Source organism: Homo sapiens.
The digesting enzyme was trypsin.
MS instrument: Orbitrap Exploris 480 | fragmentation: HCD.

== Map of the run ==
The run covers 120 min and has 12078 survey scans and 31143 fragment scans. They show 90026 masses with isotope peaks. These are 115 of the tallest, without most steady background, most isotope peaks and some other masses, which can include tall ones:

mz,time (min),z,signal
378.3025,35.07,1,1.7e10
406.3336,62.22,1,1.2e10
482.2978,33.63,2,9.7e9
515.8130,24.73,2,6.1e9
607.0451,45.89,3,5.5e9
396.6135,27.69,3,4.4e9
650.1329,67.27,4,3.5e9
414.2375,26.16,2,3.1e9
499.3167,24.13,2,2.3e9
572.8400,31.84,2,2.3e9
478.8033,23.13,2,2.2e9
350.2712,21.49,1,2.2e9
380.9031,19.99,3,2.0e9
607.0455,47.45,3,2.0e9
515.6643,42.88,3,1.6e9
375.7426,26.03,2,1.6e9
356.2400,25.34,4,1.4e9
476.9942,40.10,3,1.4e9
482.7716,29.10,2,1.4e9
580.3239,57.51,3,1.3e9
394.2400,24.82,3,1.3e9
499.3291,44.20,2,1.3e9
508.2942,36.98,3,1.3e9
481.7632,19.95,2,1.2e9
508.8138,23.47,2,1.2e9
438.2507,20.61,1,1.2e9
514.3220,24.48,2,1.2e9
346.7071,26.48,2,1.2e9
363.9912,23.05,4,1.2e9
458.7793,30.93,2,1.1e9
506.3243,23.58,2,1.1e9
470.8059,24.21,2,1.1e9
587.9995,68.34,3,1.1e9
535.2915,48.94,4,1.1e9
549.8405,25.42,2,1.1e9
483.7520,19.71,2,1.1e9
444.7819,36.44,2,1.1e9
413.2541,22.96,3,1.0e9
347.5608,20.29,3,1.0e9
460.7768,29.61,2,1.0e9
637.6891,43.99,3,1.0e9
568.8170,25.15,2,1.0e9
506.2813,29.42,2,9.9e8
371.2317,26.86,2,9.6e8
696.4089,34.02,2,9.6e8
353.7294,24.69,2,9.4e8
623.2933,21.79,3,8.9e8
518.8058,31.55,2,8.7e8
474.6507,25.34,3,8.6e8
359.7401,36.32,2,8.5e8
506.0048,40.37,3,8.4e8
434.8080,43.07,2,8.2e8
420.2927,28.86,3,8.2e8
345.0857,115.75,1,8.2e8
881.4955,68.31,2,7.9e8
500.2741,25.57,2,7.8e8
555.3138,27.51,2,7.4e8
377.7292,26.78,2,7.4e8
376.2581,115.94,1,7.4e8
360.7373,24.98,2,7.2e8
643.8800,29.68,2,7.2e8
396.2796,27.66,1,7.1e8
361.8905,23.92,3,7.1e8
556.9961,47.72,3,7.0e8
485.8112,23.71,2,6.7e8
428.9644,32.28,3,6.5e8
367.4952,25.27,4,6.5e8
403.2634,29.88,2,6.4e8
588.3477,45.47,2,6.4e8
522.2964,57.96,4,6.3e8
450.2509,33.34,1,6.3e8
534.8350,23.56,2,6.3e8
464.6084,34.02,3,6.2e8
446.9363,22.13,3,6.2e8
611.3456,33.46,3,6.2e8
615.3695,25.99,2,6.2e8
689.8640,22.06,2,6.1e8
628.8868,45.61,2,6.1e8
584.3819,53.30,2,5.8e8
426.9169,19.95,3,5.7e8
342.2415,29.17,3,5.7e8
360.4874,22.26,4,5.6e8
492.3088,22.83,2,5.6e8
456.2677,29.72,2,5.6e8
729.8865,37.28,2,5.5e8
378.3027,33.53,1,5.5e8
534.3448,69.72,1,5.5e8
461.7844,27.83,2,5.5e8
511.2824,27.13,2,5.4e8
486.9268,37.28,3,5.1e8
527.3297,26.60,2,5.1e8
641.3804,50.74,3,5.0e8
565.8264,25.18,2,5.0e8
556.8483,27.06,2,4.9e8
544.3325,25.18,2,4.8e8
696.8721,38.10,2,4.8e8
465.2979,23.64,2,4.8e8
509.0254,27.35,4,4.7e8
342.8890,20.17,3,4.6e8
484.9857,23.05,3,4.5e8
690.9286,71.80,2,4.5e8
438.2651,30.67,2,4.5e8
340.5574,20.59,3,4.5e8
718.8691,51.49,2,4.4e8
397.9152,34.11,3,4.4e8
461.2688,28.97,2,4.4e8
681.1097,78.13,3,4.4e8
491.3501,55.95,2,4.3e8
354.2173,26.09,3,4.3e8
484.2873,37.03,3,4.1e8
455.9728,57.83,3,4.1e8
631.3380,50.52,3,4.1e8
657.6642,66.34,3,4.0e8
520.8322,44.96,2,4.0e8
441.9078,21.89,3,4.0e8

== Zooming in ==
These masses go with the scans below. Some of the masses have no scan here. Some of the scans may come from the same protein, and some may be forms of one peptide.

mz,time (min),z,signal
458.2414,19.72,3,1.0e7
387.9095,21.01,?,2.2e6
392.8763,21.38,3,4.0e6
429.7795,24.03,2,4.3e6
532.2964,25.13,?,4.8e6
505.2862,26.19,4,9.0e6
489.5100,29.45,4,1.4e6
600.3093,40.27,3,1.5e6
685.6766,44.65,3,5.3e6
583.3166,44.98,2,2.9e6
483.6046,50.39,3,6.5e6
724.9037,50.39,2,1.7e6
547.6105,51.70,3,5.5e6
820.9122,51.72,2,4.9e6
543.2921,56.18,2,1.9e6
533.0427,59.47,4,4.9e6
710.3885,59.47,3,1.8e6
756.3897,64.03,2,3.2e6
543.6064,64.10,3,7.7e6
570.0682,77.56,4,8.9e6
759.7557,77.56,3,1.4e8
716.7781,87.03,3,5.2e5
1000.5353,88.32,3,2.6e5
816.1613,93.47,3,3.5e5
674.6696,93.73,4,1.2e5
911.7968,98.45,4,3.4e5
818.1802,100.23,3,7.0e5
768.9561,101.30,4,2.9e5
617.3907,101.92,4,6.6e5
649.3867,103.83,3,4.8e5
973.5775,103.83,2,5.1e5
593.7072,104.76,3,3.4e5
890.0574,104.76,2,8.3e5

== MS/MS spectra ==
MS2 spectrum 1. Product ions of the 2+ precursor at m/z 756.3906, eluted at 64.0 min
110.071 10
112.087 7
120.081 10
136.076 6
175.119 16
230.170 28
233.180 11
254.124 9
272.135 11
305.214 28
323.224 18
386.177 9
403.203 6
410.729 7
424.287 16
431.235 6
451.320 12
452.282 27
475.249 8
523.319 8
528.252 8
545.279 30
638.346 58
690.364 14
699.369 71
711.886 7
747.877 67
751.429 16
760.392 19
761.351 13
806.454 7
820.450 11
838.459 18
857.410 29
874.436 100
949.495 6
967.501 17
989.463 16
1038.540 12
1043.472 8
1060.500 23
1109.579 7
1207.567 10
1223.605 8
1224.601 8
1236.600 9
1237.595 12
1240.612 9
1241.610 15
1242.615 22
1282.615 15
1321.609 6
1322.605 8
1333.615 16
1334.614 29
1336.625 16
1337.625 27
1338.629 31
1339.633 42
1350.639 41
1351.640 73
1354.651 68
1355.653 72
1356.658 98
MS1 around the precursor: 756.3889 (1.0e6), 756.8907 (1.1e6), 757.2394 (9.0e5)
Best candidate: [TMTpro]-FADLSEAANRN (99%)
Source protein: Vimentin (VIM, P08670)
Fragment annotation:
874.436 → y8
747.877 → precursor-NH3++
638.346 → b3
545.279 → y5
857.410 → y8-NH3
305.214 → tag ion
452.282 → b1
1060.500 → y10
838.459 → b5
967.501 → b6
424.287 → a1
751.429 → b4
989.463 → y9
690.364 → b10++
761.351 → y7
1038.540 → b7
272.135 → y2-NH3
820.450 → b5-H2O
120.081 → F immonium
386.177 → y3-NH3
523.319 → b2
528.252 → y5-NH3
1043.472 → y10-NH3
1109.579 → b8
112.087 → R-NH3 immonium
949.495 → b6-H2O
403.203 → y3

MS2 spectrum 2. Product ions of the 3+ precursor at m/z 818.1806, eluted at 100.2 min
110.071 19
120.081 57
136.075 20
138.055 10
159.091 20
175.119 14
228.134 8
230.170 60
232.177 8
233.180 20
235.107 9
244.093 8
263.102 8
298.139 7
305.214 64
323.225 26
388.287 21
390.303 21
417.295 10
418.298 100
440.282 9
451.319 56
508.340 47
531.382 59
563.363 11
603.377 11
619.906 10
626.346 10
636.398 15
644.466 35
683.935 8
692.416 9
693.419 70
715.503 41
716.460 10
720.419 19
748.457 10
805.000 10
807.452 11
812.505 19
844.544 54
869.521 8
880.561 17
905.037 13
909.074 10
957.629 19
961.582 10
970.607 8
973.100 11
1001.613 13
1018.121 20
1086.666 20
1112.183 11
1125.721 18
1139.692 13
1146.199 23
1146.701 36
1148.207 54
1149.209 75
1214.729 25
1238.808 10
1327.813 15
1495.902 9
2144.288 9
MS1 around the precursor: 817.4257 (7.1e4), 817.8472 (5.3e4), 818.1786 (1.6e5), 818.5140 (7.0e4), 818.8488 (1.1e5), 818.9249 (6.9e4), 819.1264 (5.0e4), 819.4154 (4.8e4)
Best candidate: [TMTpro]-ILLAELEQLK[TMTpro]GQGK[TMTpro] (99%)
Source protein: Vimentin (VIM, P08670)
Fragment annotation:
418.298 → b1
693.419 → y4
305.214 → tag ion
531.382 → b2
451.319 → y1
844.544 → b5
508.340 → y2
715.503 → b4
644.466 → b3
1214.729 → b8
390.303 → a1
1086.666 → b7
1018.121 → y13++
957.629 → b6
812.505 → precursor-NH3+++
1125.721 → y5
880.561 → b10++
1327.813 → b9
636.398 → y3
905.037 → y11++
1001.613 → b13++
973.100 → b12++
563.363 → y5++
961.582 → y12++
909.074 → b11++
619.906 → y6++
805.000 → y9++
1238.808 → y6
748.457 → y8++
1495.902 → y8
869.521 → y10++
683.935 → y7++

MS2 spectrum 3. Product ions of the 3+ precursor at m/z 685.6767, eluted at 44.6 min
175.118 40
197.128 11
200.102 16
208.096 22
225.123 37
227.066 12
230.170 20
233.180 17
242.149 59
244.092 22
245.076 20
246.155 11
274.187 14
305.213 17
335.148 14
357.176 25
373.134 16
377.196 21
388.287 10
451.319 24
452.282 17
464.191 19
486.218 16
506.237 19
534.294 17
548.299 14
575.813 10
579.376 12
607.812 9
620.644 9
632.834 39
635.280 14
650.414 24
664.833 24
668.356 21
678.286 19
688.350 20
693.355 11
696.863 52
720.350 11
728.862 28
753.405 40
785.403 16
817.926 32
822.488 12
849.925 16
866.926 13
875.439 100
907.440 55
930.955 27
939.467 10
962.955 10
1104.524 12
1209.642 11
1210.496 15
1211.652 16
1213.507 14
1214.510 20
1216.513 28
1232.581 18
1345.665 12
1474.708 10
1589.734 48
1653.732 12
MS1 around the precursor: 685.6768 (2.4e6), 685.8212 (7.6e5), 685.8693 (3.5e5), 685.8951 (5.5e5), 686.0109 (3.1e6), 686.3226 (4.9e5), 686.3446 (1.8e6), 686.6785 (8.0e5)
Best candidate: LQDEIQNM[Oxidation]K[TMTpro]EEMAR (99%)
Source protein: Vimentin (VIM, P08670)
Fragment annotation:
875.439 → y12-CH4SO++
242.149 → b2
907.440 → y12++
696.863 → y9-CH4SO++
753.405 → y10-CH4SO++
175.118 → y1
632.834 → y8-CH4SO++
225.123 → b2-NH3
817.926 → y11-CH4SO++
728.862 → y9++
357.176 → b3
664.833 → y8++
377.196 → y3
506.237 → y4
305.213 → tag ion
534.294 → y6++
373.134 → internal QDE
785.403 → y10++
486.218 → b4
849.925 → y11++
635.280 → y5
246.155 → y2
720.350 → y9-NH3++
575.813 → y7-CH4SO++
962.955 → y13-NH3++
607.812 → y7++

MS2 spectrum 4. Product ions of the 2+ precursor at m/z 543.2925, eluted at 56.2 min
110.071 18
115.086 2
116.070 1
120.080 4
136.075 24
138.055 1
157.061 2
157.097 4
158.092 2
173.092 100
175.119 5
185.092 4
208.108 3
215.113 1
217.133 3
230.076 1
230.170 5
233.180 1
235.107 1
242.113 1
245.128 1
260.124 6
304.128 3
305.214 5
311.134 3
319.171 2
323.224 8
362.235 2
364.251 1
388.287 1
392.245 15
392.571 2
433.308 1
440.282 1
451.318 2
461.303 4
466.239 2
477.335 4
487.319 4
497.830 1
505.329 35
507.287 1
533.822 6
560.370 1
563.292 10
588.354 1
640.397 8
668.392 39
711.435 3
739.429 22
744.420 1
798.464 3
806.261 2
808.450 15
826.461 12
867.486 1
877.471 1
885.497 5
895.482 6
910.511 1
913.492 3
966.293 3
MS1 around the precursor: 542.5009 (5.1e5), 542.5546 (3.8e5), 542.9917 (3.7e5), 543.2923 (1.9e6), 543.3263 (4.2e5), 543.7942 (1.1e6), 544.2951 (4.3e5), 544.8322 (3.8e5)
Best candidate: [TMTpro]-SLYASSPG (98%)
Source protein: Vimentin (VIM, P08670)
Fragment annotation:
173.092 → y2
668.392 → b3
505.329 → b2
136.075 → Y immonium
739.429 → b4
392.245 → b1
808.450 → b5-H2O
826.461 → b5
640.397 → a3
895.482 → b6-H2O
260.124 → y3
305.214 → tag ion
885.497 → a6
477.335 → a2
157.097 → internal SP-CO
185.092 → internal SP
487.319 → b2-H2O
798.464 → a5
913.492 → b6
711.435 → a4
364.251 → a1
242.113 → y3-H2O
235.107 → internal YA

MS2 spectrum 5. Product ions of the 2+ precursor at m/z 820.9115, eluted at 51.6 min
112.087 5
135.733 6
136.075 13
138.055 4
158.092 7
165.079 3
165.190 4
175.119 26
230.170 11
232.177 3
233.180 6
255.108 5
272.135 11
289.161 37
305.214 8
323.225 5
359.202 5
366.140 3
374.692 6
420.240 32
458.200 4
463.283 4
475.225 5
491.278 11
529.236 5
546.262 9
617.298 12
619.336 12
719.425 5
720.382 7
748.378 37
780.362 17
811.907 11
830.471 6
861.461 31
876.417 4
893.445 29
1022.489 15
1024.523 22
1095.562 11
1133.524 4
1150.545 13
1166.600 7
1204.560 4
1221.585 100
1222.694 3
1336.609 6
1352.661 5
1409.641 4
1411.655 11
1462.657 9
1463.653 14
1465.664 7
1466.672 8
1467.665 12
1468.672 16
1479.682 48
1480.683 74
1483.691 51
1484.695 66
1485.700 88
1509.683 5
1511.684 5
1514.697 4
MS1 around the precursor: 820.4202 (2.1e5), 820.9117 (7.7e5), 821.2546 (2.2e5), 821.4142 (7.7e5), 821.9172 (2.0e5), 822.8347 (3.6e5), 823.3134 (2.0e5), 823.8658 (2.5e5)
Best candidate: [TMTpro]-DAQELYAAGENR (99%)
Source protein: Annexin A11 (ANXA11, P50995)
Fragment annotation:
1221.585 → y11
289.161 → y2
748.378 → b4
420.240 → b1
861.461 → b5
893.445 → y8
175.119 → y1
1024.523 → b6
780.362 → y7
1022.489 → y9
136.075 → Y immonium
1150.545 → y10
619.336 → b3
617.298 → y6
811.907 → precursor-H2O++
272.135 → y2-NH3
1095.562 → b7
491.278 → b2
546.262 → y5
305.214 → tag ion
158.092 → y1-NH3
1166.600 → b8
720.382 → a4
1352.661 → b10
529.236 → y5-NH3
475.225 → y4
112.087 → R-NH3 immonium
876.417 → y8-NH3
463.283 → a2
458.200 → y4-NH3
1204.560 → y11-NH3
1133.524 → y10-NH3

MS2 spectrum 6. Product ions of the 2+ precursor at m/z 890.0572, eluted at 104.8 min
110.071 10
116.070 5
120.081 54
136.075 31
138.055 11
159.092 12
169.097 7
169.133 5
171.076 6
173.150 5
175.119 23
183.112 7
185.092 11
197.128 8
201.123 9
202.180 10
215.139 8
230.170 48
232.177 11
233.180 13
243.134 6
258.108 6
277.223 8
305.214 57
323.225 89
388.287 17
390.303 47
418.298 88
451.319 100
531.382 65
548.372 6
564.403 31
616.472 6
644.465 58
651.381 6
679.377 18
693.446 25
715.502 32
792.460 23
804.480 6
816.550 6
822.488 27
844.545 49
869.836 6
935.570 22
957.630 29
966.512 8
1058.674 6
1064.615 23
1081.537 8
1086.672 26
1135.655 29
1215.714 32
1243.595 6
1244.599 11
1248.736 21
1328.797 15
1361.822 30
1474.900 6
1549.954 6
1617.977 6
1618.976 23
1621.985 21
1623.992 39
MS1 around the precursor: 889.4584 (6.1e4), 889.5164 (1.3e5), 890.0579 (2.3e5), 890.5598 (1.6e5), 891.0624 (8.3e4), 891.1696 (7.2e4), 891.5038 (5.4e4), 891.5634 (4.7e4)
Compared with scan 2, this peptide measures about 673.42 Da lighter. Recurring here: that scan's b1, b2, b3, b4, b5, b6, b7 and y1. Shifted by that mass: scan 2's y8 to 822.488 (y4 here).
Best candidate: [TMTpro]-ILLAELEQ[Deamidated]LK[TMTpro] (99%)
Source protein: Vimentin (VIM, P08670)
Fragment annotation:
451.319 → y1
418.298 → b1
531.382 → b2
644.465 → b3
305.214 → tag ion
844.545 → b5
390.303 → a1
715.502 → b4
1215.714 → b8
564.403 → y2
1361.822 → y9
1135.655 → y7
957.630 → b6
822.488 → y4
1086.672 → b7
693.446 → y3
1064.615 → y6
935.570 → y5
1248.736 → y8
1328.797 → b9
215.139 → internal EL-CO
616.472 → a3
804.480 → y4-H2O
816.550 → a5
243.134 → internal EL
1058.674 → a7

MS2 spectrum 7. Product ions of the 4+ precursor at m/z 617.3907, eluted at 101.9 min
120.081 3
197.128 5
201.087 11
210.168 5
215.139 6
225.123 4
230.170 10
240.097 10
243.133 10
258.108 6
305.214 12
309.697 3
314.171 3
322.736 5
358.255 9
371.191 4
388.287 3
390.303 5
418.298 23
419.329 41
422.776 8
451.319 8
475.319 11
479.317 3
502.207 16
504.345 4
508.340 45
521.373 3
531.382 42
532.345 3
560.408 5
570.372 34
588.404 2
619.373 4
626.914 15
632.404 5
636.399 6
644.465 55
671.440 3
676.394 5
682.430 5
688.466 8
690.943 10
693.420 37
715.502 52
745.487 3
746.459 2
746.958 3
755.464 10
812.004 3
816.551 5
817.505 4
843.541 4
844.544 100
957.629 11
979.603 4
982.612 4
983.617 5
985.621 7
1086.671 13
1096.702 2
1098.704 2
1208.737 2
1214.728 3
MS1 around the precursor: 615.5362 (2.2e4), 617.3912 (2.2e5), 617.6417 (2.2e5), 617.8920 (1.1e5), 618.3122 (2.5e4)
Best candidate: not identified

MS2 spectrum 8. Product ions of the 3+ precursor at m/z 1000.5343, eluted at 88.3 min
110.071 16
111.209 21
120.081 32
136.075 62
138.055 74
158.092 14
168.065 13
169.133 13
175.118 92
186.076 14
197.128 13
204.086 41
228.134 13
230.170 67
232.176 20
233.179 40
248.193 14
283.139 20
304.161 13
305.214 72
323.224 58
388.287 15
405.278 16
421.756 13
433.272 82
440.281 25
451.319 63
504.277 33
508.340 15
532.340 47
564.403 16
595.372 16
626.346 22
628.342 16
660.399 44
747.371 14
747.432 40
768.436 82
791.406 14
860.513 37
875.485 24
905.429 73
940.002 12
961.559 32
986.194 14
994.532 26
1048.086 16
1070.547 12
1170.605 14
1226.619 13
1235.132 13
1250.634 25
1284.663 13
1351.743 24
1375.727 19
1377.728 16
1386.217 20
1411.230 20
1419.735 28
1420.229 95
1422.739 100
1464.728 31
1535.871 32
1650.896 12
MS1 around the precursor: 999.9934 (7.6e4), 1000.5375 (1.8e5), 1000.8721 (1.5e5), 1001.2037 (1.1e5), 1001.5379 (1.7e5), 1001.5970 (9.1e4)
Best candidate: not identified

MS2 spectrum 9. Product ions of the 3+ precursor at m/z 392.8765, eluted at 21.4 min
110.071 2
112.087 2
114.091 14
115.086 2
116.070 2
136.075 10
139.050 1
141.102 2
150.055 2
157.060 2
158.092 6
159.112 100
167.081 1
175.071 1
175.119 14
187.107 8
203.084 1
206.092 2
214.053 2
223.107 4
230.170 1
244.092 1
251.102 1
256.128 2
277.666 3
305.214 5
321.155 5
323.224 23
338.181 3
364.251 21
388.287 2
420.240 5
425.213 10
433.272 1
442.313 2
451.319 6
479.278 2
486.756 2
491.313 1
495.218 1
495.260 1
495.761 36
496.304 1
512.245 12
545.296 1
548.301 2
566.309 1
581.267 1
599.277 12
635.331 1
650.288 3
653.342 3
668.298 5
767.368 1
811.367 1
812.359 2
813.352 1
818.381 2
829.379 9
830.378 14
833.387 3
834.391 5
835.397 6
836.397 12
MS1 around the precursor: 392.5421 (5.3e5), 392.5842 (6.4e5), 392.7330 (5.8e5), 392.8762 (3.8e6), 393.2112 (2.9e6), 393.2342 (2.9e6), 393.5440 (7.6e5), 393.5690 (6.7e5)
Best candidate: [TMTpro]-SVSSSSYR (99%)
Source protein: Vimentin (VIM, P08670)
Fragment annotation:
364.251 → a1
175.119 → y1
512.245 → y4
599.277 → y5
425.213 → y3
136.075 → Y immonium
158.092 → y1-NH3
668.298 → y6-H2O
305.214 → tag ion
321.155 → y2-NH3
338.181 → y2
112.087 → R-NH3 immonium
767.368 → y7-H2O
581.267 → y5-H2O
495.218 → y4-NH3
491.313 → b2

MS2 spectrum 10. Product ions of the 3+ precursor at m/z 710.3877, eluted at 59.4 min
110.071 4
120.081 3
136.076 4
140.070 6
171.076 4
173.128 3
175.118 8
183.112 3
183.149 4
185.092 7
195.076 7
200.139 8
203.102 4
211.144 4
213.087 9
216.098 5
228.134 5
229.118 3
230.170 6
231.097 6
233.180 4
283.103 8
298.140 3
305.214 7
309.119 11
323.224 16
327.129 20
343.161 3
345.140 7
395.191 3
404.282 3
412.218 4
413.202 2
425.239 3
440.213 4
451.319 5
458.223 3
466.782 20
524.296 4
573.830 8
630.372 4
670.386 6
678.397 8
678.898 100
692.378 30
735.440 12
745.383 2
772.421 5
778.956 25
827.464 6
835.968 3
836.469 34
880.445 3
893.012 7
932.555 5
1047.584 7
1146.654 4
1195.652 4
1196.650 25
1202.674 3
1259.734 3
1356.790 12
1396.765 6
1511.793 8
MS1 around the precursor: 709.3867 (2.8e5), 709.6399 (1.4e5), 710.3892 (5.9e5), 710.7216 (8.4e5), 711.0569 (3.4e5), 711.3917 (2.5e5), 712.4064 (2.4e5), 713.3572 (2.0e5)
Best candidate: ETNLDSLPLVDTHSK[TMTpro]R (99%)
Source protein: Vimentin (VIM, P08670)
Fragment annotation:
678.898 → y9++
836.469 → y12++
778.956 → y11++
327.129 → b3-H2O
466.782 → y5++
1356.790 → y9
735.440 → y10++
213.087 → b2-H2O
175.118 → y1
200.139 → internal NL-CO
573.830 → y7++
305.214 → tag ion
345.140 → b3
893.012 → y13++
1047.584 → y6
827.464 → y12-H2O++
670.386 → y9-NH3++
231.097 → b2
216.098 → internal TN
228.134 → internal NL
932.555 → y5
211.144 → internal LP
183.149 → internal LP-CO
203.102 → a2
524.296 → y6++
440.213 → b4-H2O
110.071 → H immonium
630.372 → y8++
1146.654 → y7
425.239 → internal PLVD
343.161 → internal NLD
1259.734 → y8
229.118 → internal LD
458.223 → b4
413.202 → internal DSLP

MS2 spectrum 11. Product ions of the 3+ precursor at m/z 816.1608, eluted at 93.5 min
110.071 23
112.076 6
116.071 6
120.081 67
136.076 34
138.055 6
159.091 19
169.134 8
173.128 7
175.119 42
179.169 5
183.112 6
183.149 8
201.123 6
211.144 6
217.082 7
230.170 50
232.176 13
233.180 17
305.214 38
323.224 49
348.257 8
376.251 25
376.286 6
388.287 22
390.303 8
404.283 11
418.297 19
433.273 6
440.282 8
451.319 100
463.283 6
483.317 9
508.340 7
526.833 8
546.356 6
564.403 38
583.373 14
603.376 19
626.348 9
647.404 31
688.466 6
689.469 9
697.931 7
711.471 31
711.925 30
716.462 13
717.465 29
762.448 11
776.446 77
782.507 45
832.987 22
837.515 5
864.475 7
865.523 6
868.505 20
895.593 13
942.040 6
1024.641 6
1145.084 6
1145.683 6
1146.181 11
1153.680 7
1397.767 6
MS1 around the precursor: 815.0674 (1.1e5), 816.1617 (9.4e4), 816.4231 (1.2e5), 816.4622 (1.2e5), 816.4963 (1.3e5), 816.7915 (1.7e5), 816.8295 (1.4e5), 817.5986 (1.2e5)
Best candidate: [TMTpro]-K[TMTpro]VESLQEEIAFLK[TMTpro] (99%)
Source protein: Vimentin (VIM, P08670)
Fragment annotation:
451.319 → y1
776.446 → b8++
120.081 → F immonium
782.507 → y4
564.403 → y2
305.214 → tag ion
647.404 → b6++
711.471 → y3
711.925 → b7++
832.987 → b9++
868.505 → b10++
583.373 → b5++
895.593 → y5
483.317 → b3++
526.833 → b4++
1153.680 → y7
217.082 → internal ES
173.128 → internal SL-CO
1024.641 → y6
942.040 → b11++
183.112 → internal SL-H2O
201.123 → internal SL

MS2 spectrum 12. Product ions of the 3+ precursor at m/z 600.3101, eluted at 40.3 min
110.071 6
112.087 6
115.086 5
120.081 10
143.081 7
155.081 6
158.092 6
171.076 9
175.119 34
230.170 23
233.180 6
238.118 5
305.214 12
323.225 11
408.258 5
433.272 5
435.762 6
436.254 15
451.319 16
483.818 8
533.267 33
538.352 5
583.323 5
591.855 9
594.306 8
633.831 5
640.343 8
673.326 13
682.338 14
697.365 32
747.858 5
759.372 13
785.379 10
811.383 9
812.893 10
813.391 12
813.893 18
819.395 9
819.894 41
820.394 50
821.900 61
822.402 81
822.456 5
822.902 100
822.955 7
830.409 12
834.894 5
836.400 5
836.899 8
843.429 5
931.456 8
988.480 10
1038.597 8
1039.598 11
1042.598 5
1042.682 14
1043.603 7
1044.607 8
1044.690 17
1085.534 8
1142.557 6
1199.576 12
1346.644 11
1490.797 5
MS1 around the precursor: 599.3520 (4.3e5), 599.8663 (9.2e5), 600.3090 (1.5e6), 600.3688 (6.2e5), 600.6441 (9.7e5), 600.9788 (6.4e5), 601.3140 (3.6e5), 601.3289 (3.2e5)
Best candidate: [TMTpro]-MFGGPGTASRPSSSR (90%)
Source protein: Vimentin (VIM, P08670)
Fragment annotation:
175.119 → y1
533.267 → y5
697.365 → b4
436.254 → b1
682.338 → y14++
673.326 → y14-H2O++
759.372 → y7-NH3
1199.576 → y13-NH3
830.409 → y8-NH3
305.214 → tag ion
1346.644 → y14-NH3
120.081 → F immonium
988.480 → y10-NH3
640.343 → b3
594.306 → precursor-H2O+++
931.456 → y9-NH3
1085.534 → y11-NH3
112.087 → R-NH3 immonium
158.092 → y1-NH3
1142.557 → y12-NH3
408.258 → a1
633.831 → b10++
583.323 → b2

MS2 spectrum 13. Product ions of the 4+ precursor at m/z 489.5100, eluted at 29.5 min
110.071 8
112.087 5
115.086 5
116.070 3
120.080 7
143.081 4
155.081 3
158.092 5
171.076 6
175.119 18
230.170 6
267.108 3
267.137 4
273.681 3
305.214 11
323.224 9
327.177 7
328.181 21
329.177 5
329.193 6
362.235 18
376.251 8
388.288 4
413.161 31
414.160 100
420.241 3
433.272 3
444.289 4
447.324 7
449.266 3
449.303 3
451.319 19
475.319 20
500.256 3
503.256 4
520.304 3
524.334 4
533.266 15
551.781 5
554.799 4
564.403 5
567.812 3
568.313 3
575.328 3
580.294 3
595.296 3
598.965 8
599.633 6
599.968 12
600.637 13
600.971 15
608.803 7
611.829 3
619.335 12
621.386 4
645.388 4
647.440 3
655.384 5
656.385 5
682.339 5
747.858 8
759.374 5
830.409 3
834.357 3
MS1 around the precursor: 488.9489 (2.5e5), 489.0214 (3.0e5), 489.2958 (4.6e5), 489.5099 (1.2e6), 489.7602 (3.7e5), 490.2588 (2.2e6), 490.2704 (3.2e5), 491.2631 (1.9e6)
Relative to scan 12, the neutral mass is about 156.10 Da heavier. Recurring here: scan 12's y1, y5 and y14++.
Best candidate: [TMTpro]-RMFGGPGTASRPSSSR (99%)
Source protein: Vimentin (VIM, P08670)
Fragment annotation:
175.119 → y1
533.266 → y5
305.214 → tag ion
747.858 → y15++
608.803 → y13++
120.080 → F immonium
112.087 → R-NH3 immonium
682.339 → y14++
158.092 → y1-NH3
759.374 → y7-NH3
551.781 → y11++
267.137 → y5++
554.799 → b8++
503.256 → y10++
575.328 → b2-NH3
580.294 → y12++
830.409 → y8-NH3

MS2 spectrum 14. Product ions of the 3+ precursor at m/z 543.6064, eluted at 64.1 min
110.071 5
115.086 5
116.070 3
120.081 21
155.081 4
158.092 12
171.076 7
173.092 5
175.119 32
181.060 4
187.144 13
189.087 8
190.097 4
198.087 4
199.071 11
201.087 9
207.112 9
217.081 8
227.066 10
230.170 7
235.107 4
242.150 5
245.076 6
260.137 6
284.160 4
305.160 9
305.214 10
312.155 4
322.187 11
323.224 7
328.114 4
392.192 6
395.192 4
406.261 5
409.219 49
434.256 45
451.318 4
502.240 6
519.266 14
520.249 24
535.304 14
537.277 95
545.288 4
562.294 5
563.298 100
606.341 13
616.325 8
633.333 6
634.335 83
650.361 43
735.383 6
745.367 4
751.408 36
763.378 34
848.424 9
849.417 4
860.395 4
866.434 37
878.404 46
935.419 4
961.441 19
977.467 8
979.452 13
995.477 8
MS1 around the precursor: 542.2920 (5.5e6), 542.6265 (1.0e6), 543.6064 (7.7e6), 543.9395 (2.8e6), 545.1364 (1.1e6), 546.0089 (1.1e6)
Best candidate: [TMTpro]-EEAEN[Deamidated]TLQSFR (99%)
Source protein: Vimentin (VIM, P08670)
Fragment annotation:
563.298 → b2
537.277 → y4
634.335 → b3
409.219 → y3
878.404 → b5
434.256 → b1
650.361 → y5
866.434 → y7
751.408 → y6
763.378 → b4
175.119 → y1
520.249 → y4-NH3
120.081 → F immonium
961.441 → b6-H2O
535.304 → a2
519.266 → y4-H2O
606.341 → a3
979.452 → b6
158.092 → y1-NH3
322.187 → y2
199.071 → internal N[Deamidated]T-H2O
227.066 → internal EN[Deamidated]-H2O
305.214 → tag ion
848.424 → y7-H2O
201.087 → internal EA
305.160 → y2-NH3
207.112 → internal SF-CO
616.325 → b3-H2O
977.467 → y8-H2O
217.081 → internal N[Deamidated]T
995.477 → y8
189.087 → internal N[Deamidated]T-CO
245.076 → internal EN[Deamidated]
392.192 → y3-NH3
633.333 → y5-NH3
735.383 → a4
260.137 → y4-H2O++
406.261 → a1
173.092 → internal EA-CO
242.150 → internal LQ
545.288 → b2-H2O
235.107 → internal SF
860.395 → b5-H2O
745.367 → b4-H2O

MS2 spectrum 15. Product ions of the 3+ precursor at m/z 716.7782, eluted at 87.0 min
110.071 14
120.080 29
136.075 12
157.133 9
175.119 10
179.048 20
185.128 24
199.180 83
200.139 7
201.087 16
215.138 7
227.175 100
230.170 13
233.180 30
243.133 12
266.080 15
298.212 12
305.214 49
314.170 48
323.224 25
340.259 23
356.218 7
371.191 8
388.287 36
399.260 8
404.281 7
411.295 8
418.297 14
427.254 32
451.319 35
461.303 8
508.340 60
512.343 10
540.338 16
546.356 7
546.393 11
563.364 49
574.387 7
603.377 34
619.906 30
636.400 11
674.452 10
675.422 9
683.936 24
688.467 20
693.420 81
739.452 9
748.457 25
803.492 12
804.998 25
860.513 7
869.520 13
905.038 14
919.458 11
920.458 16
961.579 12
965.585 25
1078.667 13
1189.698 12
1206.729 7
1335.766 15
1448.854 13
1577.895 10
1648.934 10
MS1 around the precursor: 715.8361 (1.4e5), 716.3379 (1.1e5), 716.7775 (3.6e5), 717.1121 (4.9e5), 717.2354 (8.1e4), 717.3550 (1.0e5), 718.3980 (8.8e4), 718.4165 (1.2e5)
Against scan 2, the neutral mass is about 304.21 Da lighter. Recurring here: scan 2's y5++, y6++, y7++, y8++, y9++, y10++, y11++ and y12++. Shifted by that mass: that scan's b2 to 227.175, b3 to 340.259, b4 to 411.295, b5 to 540.338.
Best candidate: ILLAELEQLK[TMTpro]GQGK[TMTpro] (99%)
Source protein: Vimentin (VIM, P08670)
Fragment annotation:
227.175 → b2
199.180 → a2
693.420 → y4
508.340 → y2
563.364 → y5++
305.214 → tag ion
314.170 → internal LAE
451.319 → y1
427.254 → internal LLAE
619.906 → y6++
804.998 → y9++
748.457 → y8++
185.128 → internal LA
683.936 → y7++
340.259 → b3
201.087 → internal AE
540.338 → b5
905.038 → y11++
869.520 → y10++
298.212 → internal LLA
243.133 → internal EL
961.579 → y12++
803.492 → internal EQLK[TMTpro]
636.400 → y3
546.393 → internal LK[TMTpro]
674.452 → internal QLK[TMTpro]
512.343 → a5
675.422 → y7-NH3++
157.133 → internal LA-CO
739.452 → y8-H2O++
411.295 → b4
371.191 → internal LEQ
860.513 → y10-H2O++
215.138 → internal EL-CO

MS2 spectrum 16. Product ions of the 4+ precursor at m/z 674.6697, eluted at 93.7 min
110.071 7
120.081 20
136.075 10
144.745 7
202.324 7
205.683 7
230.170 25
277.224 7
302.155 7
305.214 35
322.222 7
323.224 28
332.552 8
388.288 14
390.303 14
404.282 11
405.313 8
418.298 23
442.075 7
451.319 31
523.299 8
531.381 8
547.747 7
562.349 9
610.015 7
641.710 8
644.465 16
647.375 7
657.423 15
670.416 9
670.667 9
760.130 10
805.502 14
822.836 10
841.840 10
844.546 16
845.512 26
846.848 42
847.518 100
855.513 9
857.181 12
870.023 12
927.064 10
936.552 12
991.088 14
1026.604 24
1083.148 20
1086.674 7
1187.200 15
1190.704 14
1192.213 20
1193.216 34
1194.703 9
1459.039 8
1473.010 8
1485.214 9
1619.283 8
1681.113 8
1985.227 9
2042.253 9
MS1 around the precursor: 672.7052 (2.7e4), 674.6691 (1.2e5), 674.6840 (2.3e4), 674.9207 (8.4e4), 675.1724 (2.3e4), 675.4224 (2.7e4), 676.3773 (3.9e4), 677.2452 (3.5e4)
Against scan 2, the neutral mass is about 243.13 Da heavier. The peaks in common include scan 2's b1, b2, b3, b5 and b7. Shifted by that mass, divided by the ion's charge: that scan's y4 to 936.552 (y6 here), y7++ to 805.502 (y9++ here), y8++ to 870.023 (y10++ here), y10++ to 991.088 (y12++ here), y11++ to 1026.604 (y13++ here).
Best candidate: [TMTpro]-ILLAELEQLK[TMTpro]GQGK[TMTpro]SR (99%)
Source protein: Vimentin (VIM, P08670)
Fragment annotation:
305.214 → tag ion
1026.604 → y13++
418.298 → b1
1083.148 → y14++
644.465 → b3
844.546 → b5
991.088 → y12++
805.502 → y9++
390.303 → a1
936.552 → y6
870.023 → y10++
760.130 → y15+++
670.416 → precursor-NH3++++
670.667 → precursor-NH3++++ M+1
531.381 → b2
1086.674 → b7

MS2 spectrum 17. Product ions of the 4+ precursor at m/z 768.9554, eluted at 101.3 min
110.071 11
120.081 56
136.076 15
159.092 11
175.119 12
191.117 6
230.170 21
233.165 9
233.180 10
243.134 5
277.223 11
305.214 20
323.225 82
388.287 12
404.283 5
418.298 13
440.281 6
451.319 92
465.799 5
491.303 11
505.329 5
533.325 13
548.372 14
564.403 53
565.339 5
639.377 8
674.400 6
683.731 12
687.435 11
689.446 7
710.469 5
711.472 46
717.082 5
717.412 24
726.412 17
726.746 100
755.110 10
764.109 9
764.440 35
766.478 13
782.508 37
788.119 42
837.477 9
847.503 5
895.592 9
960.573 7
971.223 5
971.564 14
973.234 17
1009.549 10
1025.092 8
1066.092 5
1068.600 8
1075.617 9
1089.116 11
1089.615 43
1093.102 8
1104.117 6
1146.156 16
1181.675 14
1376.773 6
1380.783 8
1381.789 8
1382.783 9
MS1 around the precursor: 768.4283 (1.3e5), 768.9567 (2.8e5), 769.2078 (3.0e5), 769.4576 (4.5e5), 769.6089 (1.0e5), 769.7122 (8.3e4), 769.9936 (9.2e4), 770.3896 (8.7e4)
Against scan 11, the neutral mass is about 626.33 Da heavier. Shared peaks include that scan's y1, y2, y3, y4 and y5. Shifted by that mass, divided by the ion's charge: that scan's b6++ to 960.573 (b11++ here), b7++ to 1025.092 (b12++ here), b8++ to 1089.615 (b13++ here), b9++ to 1146.156 (b14++ here), b10++ to 1181.675 (b15++ here).
Best candidate: [TMTpro]-LDLERK[TMTpro]VESLQEEIAFLK[TMTpro] (99%)
Source protein: Vimentin (VIM, P08670)
Fragment annotation:
726.746 → b13+++
451.319 → y1
120.081 → F immonium
564.403 → y2
711.472 → y3
1089.615 → b13++
788.119 → b15+++
782.508 → y4
764.440 → b14+++
305.214 → tag ion
1146.156 → b14++
1181.675 → b15++
533.325 → b2
418.298 → b1
683.731 → b12+++
895.592 → y5
1025.092 → b12++
960.573 → b11++
243.134 → internal LE
505.329 → a2
847.503 → y16+++

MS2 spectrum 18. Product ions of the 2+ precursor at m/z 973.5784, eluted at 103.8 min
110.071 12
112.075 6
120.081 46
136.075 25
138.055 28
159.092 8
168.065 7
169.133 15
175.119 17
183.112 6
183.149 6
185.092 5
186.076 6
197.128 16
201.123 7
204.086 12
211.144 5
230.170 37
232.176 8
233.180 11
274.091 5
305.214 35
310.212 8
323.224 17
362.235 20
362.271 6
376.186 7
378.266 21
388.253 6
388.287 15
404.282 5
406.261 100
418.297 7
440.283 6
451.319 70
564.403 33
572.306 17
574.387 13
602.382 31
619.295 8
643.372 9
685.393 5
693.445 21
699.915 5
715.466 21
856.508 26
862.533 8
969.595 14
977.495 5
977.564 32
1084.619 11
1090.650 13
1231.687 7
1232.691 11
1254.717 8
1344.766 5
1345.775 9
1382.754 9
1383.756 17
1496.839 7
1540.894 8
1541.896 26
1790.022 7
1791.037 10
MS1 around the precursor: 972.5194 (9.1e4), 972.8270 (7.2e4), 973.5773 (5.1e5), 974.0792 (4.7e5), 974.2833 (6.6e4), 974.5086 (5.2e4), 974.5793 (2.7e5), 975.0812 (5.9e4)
Best candidate: [TMTpro]-TPVLFDIYEIK[TMTpro] (99%)
Source protein: Annexin A11 (ANXA11, P50995)
Fragment annotation:
406.261 → b1
451.319 → y1
120.081 → F immonium
305.214 → tag ion
564.403 → y2
977.564 → b6
602.382 → b3
856.508 → y4
136.075 → Y immonium
693.445 → y3
378.266 → a1
715.466 → b4
572.306 → internal PVLFD
197.128 → internal PV
169.133 → internal PV-CO
969.595 → y5
574.387 → a3
1090.650 → b7
1084.619 → y6
1382.754 → b9
1345.775 → y8 M+1
1540.894 → y10
862.533 → b5
310.212 → internal PVL
376.186 → internal LFD
1231.687 → y7
1344.766 → y8
685.393 → internal PVLFDI

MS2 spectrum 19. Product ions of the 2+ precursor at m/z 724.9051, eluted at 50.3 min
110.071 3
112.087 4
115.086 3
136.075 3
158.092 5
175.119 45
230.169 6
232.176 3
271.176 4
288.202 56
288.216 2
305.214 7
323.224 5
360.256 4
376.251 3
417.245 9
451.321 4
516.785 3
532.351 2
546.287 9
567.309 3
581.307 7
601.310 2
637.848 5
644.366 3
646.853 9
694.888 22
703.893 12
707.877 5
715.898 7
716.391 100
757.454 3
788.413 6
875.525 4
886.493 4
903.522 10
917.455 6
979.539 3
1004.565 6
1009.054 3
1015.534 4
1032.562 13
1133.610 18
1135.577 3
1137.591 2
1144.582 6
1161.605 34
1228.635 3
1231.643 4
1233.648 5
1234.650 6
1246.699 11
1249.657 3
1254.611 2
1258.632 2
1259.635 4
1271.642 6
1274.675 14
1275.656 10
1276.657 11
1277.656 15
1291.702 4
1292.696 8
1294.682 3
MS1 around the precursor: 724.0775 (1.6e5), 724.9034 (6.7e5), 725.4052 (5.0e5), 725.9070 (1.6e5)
Best candidate: [TMTpro]-ARQ[Deamidated]LEEELR (99%)
Source protein: Isoform 2 of Tropomyosin beta chain (TPM2, P07951-2) (or a close relative)
Fragment annotation:
716.391 → precursor-NH3++
288.202 → y2
175.119 → y1
1161.605 → b7
1133.610 → a7
1032.562 → b6
903.522 → b5
417.245 → y3
546.287 → y4
715.898 → precursor-H2O++
581.307 → b7++
305.214 → tag ion
1004.565 → a6
1144.582 → b7-NH3
788.413 → y6
917.455 → y7
637.848 → b8++
158.092 → y1-NH3
886.493 → b5-NH3
875.525 → a5
271.176 → y2-NH3
1015.534 → b6-NH3
112.087 → R-NH3 immonium
516.785 → b6++
376.251 → b1
644.366 → b3-NH3
757.454 → b4-NH3
532.351 → b2

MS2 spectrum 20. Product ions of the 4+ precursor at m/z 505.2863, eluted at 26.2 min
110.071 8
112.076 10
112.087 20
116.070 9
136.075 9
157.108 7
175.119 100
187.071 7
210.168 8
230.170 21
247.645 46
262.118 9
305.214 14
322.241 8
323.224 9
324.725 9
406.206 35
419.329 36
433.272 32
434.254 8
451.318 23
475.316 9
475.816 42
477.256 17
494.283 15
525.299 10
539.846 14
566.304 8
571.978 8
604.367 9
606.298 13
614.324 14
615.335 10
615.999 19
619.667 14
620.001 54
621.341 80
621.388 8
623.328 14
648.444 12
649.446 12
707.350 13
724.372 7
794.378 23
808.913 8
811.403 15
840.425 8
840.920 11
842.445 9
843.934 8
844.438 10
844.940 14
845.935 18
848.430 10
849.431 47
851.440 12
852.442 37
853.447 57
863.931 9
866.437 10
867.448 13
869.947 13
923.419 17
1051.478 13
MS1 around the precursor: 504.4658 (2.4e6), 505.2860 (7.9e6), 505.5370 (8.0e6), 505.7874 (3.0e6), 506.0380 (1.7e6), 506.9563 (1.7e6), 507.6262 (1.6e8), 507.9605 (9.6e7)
Best candidate: no peptide assigned

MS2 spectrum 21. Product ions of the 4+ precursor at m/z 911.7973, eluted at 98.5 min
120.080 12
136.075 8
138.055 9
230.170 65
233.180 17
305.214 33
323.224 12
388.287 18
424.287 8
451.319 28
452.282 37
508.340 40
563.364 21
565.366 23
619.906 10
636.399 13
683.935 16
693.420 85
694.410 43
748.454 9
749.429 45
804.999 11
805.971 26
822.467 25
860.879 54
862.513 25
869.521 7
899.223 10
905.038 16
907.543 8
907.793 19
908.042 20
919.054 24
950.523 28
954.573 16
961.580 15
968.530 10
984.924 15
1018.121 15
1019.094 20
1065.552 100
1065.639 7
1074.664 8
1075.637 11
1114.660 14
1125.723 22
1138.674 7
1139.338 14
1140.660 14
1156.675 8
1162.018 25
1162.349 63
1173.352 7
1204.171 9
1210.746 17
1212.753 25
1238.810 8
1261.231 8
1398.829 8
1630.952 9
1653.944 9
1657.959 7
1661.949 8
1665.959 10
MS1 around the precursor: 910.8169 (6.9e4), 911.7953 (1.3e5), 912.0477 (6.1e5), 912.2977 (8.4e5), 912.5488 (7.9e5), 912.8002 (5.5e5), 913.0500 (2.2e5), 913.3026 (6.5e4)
Against scan 2, this peptide measures about 1191.64 Da heavier. Shared peaks include scan 2's y6++, y7++, y8++, y9++, y10++, y11++, y12++ and y13++.
Best candidate: [TMTpro]-FLEQQNK[TMTpro]ILLAELEQLK[TMTpro]GQGK[TMTpro] (99%)
Source protein: Vimentin (VIM, P08670)
Fragment annotation:
693.420 → y4
860.879 → y15+++
694.410 → b3
508.340 → y2
452.282 → b1
305.214 → tag ion
950.523 → b5
451.319 → y1
822.467 → b4
565.366 → b2
1125.723 → y5
563.364 → y5++
908.042 → precursor-NH3++++ M+2
907.793 → precursor-NH3++++ M+1
905.038 → y11++
683.935 → y7++
1018.121 → y13++
961.580 → y12++
636.399 → y3
120.080 → F immonium
804.999 → y9++
619.906 → y6++
748.454 → y8++
907.543 → precursor-NH3++++
1074.664 → y14++
1238.810 → y6
424.287 → a1
869.521 → y10++

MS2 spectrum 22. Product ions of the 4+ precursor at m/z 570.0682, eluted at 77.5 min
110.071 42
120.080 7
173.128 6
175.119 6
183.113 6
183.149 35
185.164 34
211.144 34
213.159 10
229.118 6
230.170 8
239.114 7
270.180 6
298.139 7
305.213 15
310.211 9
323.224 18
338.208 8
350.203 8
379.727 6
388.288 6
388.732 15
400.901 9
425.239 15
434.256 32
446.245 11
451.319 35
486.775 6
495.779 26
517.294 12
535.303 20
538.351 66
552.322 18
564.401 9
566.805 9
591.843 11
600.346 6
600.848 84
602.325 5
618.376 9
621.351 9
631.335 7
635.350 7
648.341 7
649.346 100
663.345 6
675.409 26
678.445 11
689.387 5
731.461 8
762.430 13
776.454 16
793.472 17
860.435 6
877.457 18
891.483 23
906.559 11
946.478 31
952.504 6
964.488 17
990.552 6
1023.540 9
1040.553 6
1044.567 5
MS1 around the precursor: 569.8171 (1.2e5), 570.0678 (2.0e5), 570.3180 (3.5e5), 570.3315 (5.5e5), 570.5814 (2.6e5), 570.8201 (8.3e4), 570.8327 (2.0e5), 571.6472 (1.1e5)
Best candidate: [TMTpro]-ETNLDSLPLVDTHSK[TMTpro] (99%)
Source protein: Vimentin (VIM, P08670)
Fragment annotation:
649.346 → b3
600.848 → y8++
538.351 → y2
110.071 → H immonium
451.319 → y1
183.149 → internal LP-CO
211.144 → internal LP
185.164 → internal LV-CO
434.256 → b1
946.478 → b6-H2O
675.409 → y3
495.779 → y6++
891.483 → y5
535.303 → b2
877.457 → b5
552.322 → y7++
964.488 → b6
776.454 → y4
425.239 → internal PLVD
388.732 → y4++
305.213 → tag ion
762.430 → b4
517.294 → b2-H2O
446.245 → y5++
591.843 → y8-H2O++
213.159 → internal LV
310.211 → internal PLV
621.351 → a3
400.901 → y8+++
338.208 → y3++
239.114 → internal TH
631.335 → b3-H2O
229.118 → internal LD
860.435 → b5-NH3
379.727 → y4-H2O++
663.345 → internal PLVDTH
990.552 → y6
486.775 → y6-H2O++

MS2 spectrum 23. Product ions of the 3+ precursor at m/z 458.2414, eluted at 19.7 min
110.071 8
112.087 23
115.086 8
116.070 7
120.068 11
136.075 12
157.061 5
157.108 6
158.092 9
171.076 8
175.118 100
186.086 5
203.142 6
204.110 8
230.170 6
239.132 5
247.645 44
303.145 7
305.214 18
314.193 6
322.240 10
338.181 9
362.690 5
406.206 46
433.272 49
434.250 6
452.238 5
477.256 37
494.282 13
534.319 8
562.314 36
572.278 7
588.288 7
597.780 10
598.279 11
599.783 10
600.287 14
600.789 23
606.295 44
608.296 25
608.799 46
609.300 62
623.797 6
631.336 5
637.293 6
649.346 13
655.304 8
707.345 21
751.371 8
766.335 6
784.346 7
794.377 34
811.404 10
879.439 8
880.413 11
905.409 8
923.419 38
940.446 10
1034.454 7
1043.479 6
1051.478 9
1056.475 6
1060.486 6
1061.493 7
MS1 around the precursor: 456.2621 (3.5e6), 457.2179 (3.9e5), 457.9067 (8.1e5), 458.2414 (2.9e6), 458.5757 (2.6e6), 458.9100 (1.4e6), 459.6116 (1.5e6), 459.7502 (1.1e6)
Best candidate: [TMTpro]-QESTEYRR (99%)
Source protein: Vimentin (VIM, P08670)
Fragment annotation:
175.118 → y1
433.272 → b1
406.206 → y6++
247.645 → y3++
606.295 → y4-NH3
923.419 → y7-NH3
477.256 → y3-NH3
562.314 → b2
794.377 → y6-NH3
112.087 → R-NH3 immonium
707.345 → y5-NH3
305.214 → tag ion
494.282 → y3
649.346 → b3
136.075 → Y immonium
811.404 → y6
940.446 → y7
158.092 → y1-NH3
879.439 → b5
534.319 → a2
314.193 → y2-NH3
157.108 → y1-H2O
362.690 → y5++
239.132 → y3-NH3++
452.238 → precursor-H2O+++
631.336 → b3-H2O

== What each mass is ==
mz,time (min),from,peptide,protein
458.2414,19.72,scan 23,[TMTpro]-QESTEYRR,VIM
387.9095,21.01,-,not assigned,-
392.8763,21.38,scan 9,[TMTpro]-SVSSSSYR,VIM
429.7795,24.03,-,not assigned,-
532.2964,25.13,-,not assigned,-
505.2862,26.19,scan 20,not assigned,-
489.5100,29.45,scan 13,[TMTpro]-RMFGGPGTASRPSSSR,VIM
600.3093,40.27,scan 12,[TMTpro]-MFGGPGTASRPSSSR,VIM
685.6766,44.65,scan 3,LQDEIQNM[Oxidation]K[TMTpro]EEMAR,VIM
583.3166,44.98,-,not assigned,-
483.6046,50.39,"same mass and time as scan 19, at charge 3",[TMTpro]-ARQ[Deamidated]LEEELR,TPM2 (or a close relative)
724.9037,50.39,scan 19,[TMTpro]-ARQ[Deamidated]LEEELR,TPM2 (or a close relative)
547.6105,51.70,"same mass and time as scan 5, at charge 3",[TMTpro]-DAQELYAAGENR,ANXA11
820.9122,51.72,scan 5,[TMTpro]-DAQELYAAGENR,ANXA11
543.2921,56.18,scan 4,[TMTpro]-SLYASSPG,VIM
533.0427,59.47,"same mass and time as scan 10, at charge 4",ETNLDSLPLVDTHSK[TMTpro]R,VIM
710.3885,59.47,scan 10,ETNLDSLPLVDTHSK[TMTpro]R,VIM
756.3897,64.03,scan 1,[TMTpro]-FADLSEAANRN,VIM
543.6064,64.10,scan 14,[TMTpro]-EEAEN[Deamidated]TLQSFR,VIM
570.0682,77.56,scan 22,[TMTpro]-ETNLDSLPLVDTHSK[TMTpro],VIM
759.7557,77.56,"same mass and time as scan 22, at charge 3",[TMTpro]-ETNLDSLPLVDTHSK[TMTpro],VIM
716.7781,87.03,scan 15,ILLAELEQLK[TMTpro]GQGK[TMTpro],VIM
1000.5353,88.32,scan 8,not assigned,-
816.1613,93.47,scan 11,[TMTpro]-K[TMTpro]VESLQEEIAFLK[TMTpro],VIM
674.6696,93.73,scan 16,[TMTpro]-ILLAELEQLK[TMTpro]GQGK[TMTpro]SR,VIM
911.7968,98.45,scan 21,[TMTpro]-FLEQQNK[TMTpro]ILLAELEQLK[TMTpro]GQGK[TMTpro],VIM
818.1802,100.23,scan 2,[TMTpro]-ILLAELEQLK[TMTpro]GQGK[TMTpro],VIM
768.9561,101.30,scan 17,[TMTpro]-LDLERK[TMTpro]VESLQEEIAFLK[TMTpro],VIM
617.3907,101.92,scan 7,not assigned,-
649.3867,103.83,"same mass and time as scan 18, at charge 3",[TMTpro]-TPVLFDIYEIK[TMTpro],ANXA11
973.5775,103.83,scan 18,[TMTpro]-TPVLFDIYEIK[TMTpro],ANXA11
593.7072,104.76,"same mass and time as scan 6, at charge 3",[TMTpro]-ILLAELEQ[Deamidated]LK[TMTpro],VIM
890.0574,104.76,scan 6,[TMTpro]-ILLAELEQ[Deamidated]LK[TMTpro],VIM

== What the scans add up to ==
- Scans 1, 2, 3, 4, 6, 9, 10, 11, 12, 13, 14, 15, 16, 17, 21, 22 and 23: 16 peptides of Vimentin (VIM, P08670). These scans cover residues 5-28, 51-58, 123-145, 197-207, 218-235, 295-305, 314-321, 365-378 and 425-440 of its 466 residues.
- Scans 5 and 18: 2 peptides of Annexin A11 (ANXA11, P50995). These scans cover residues 272-282 and 360-371 of its 505 residues.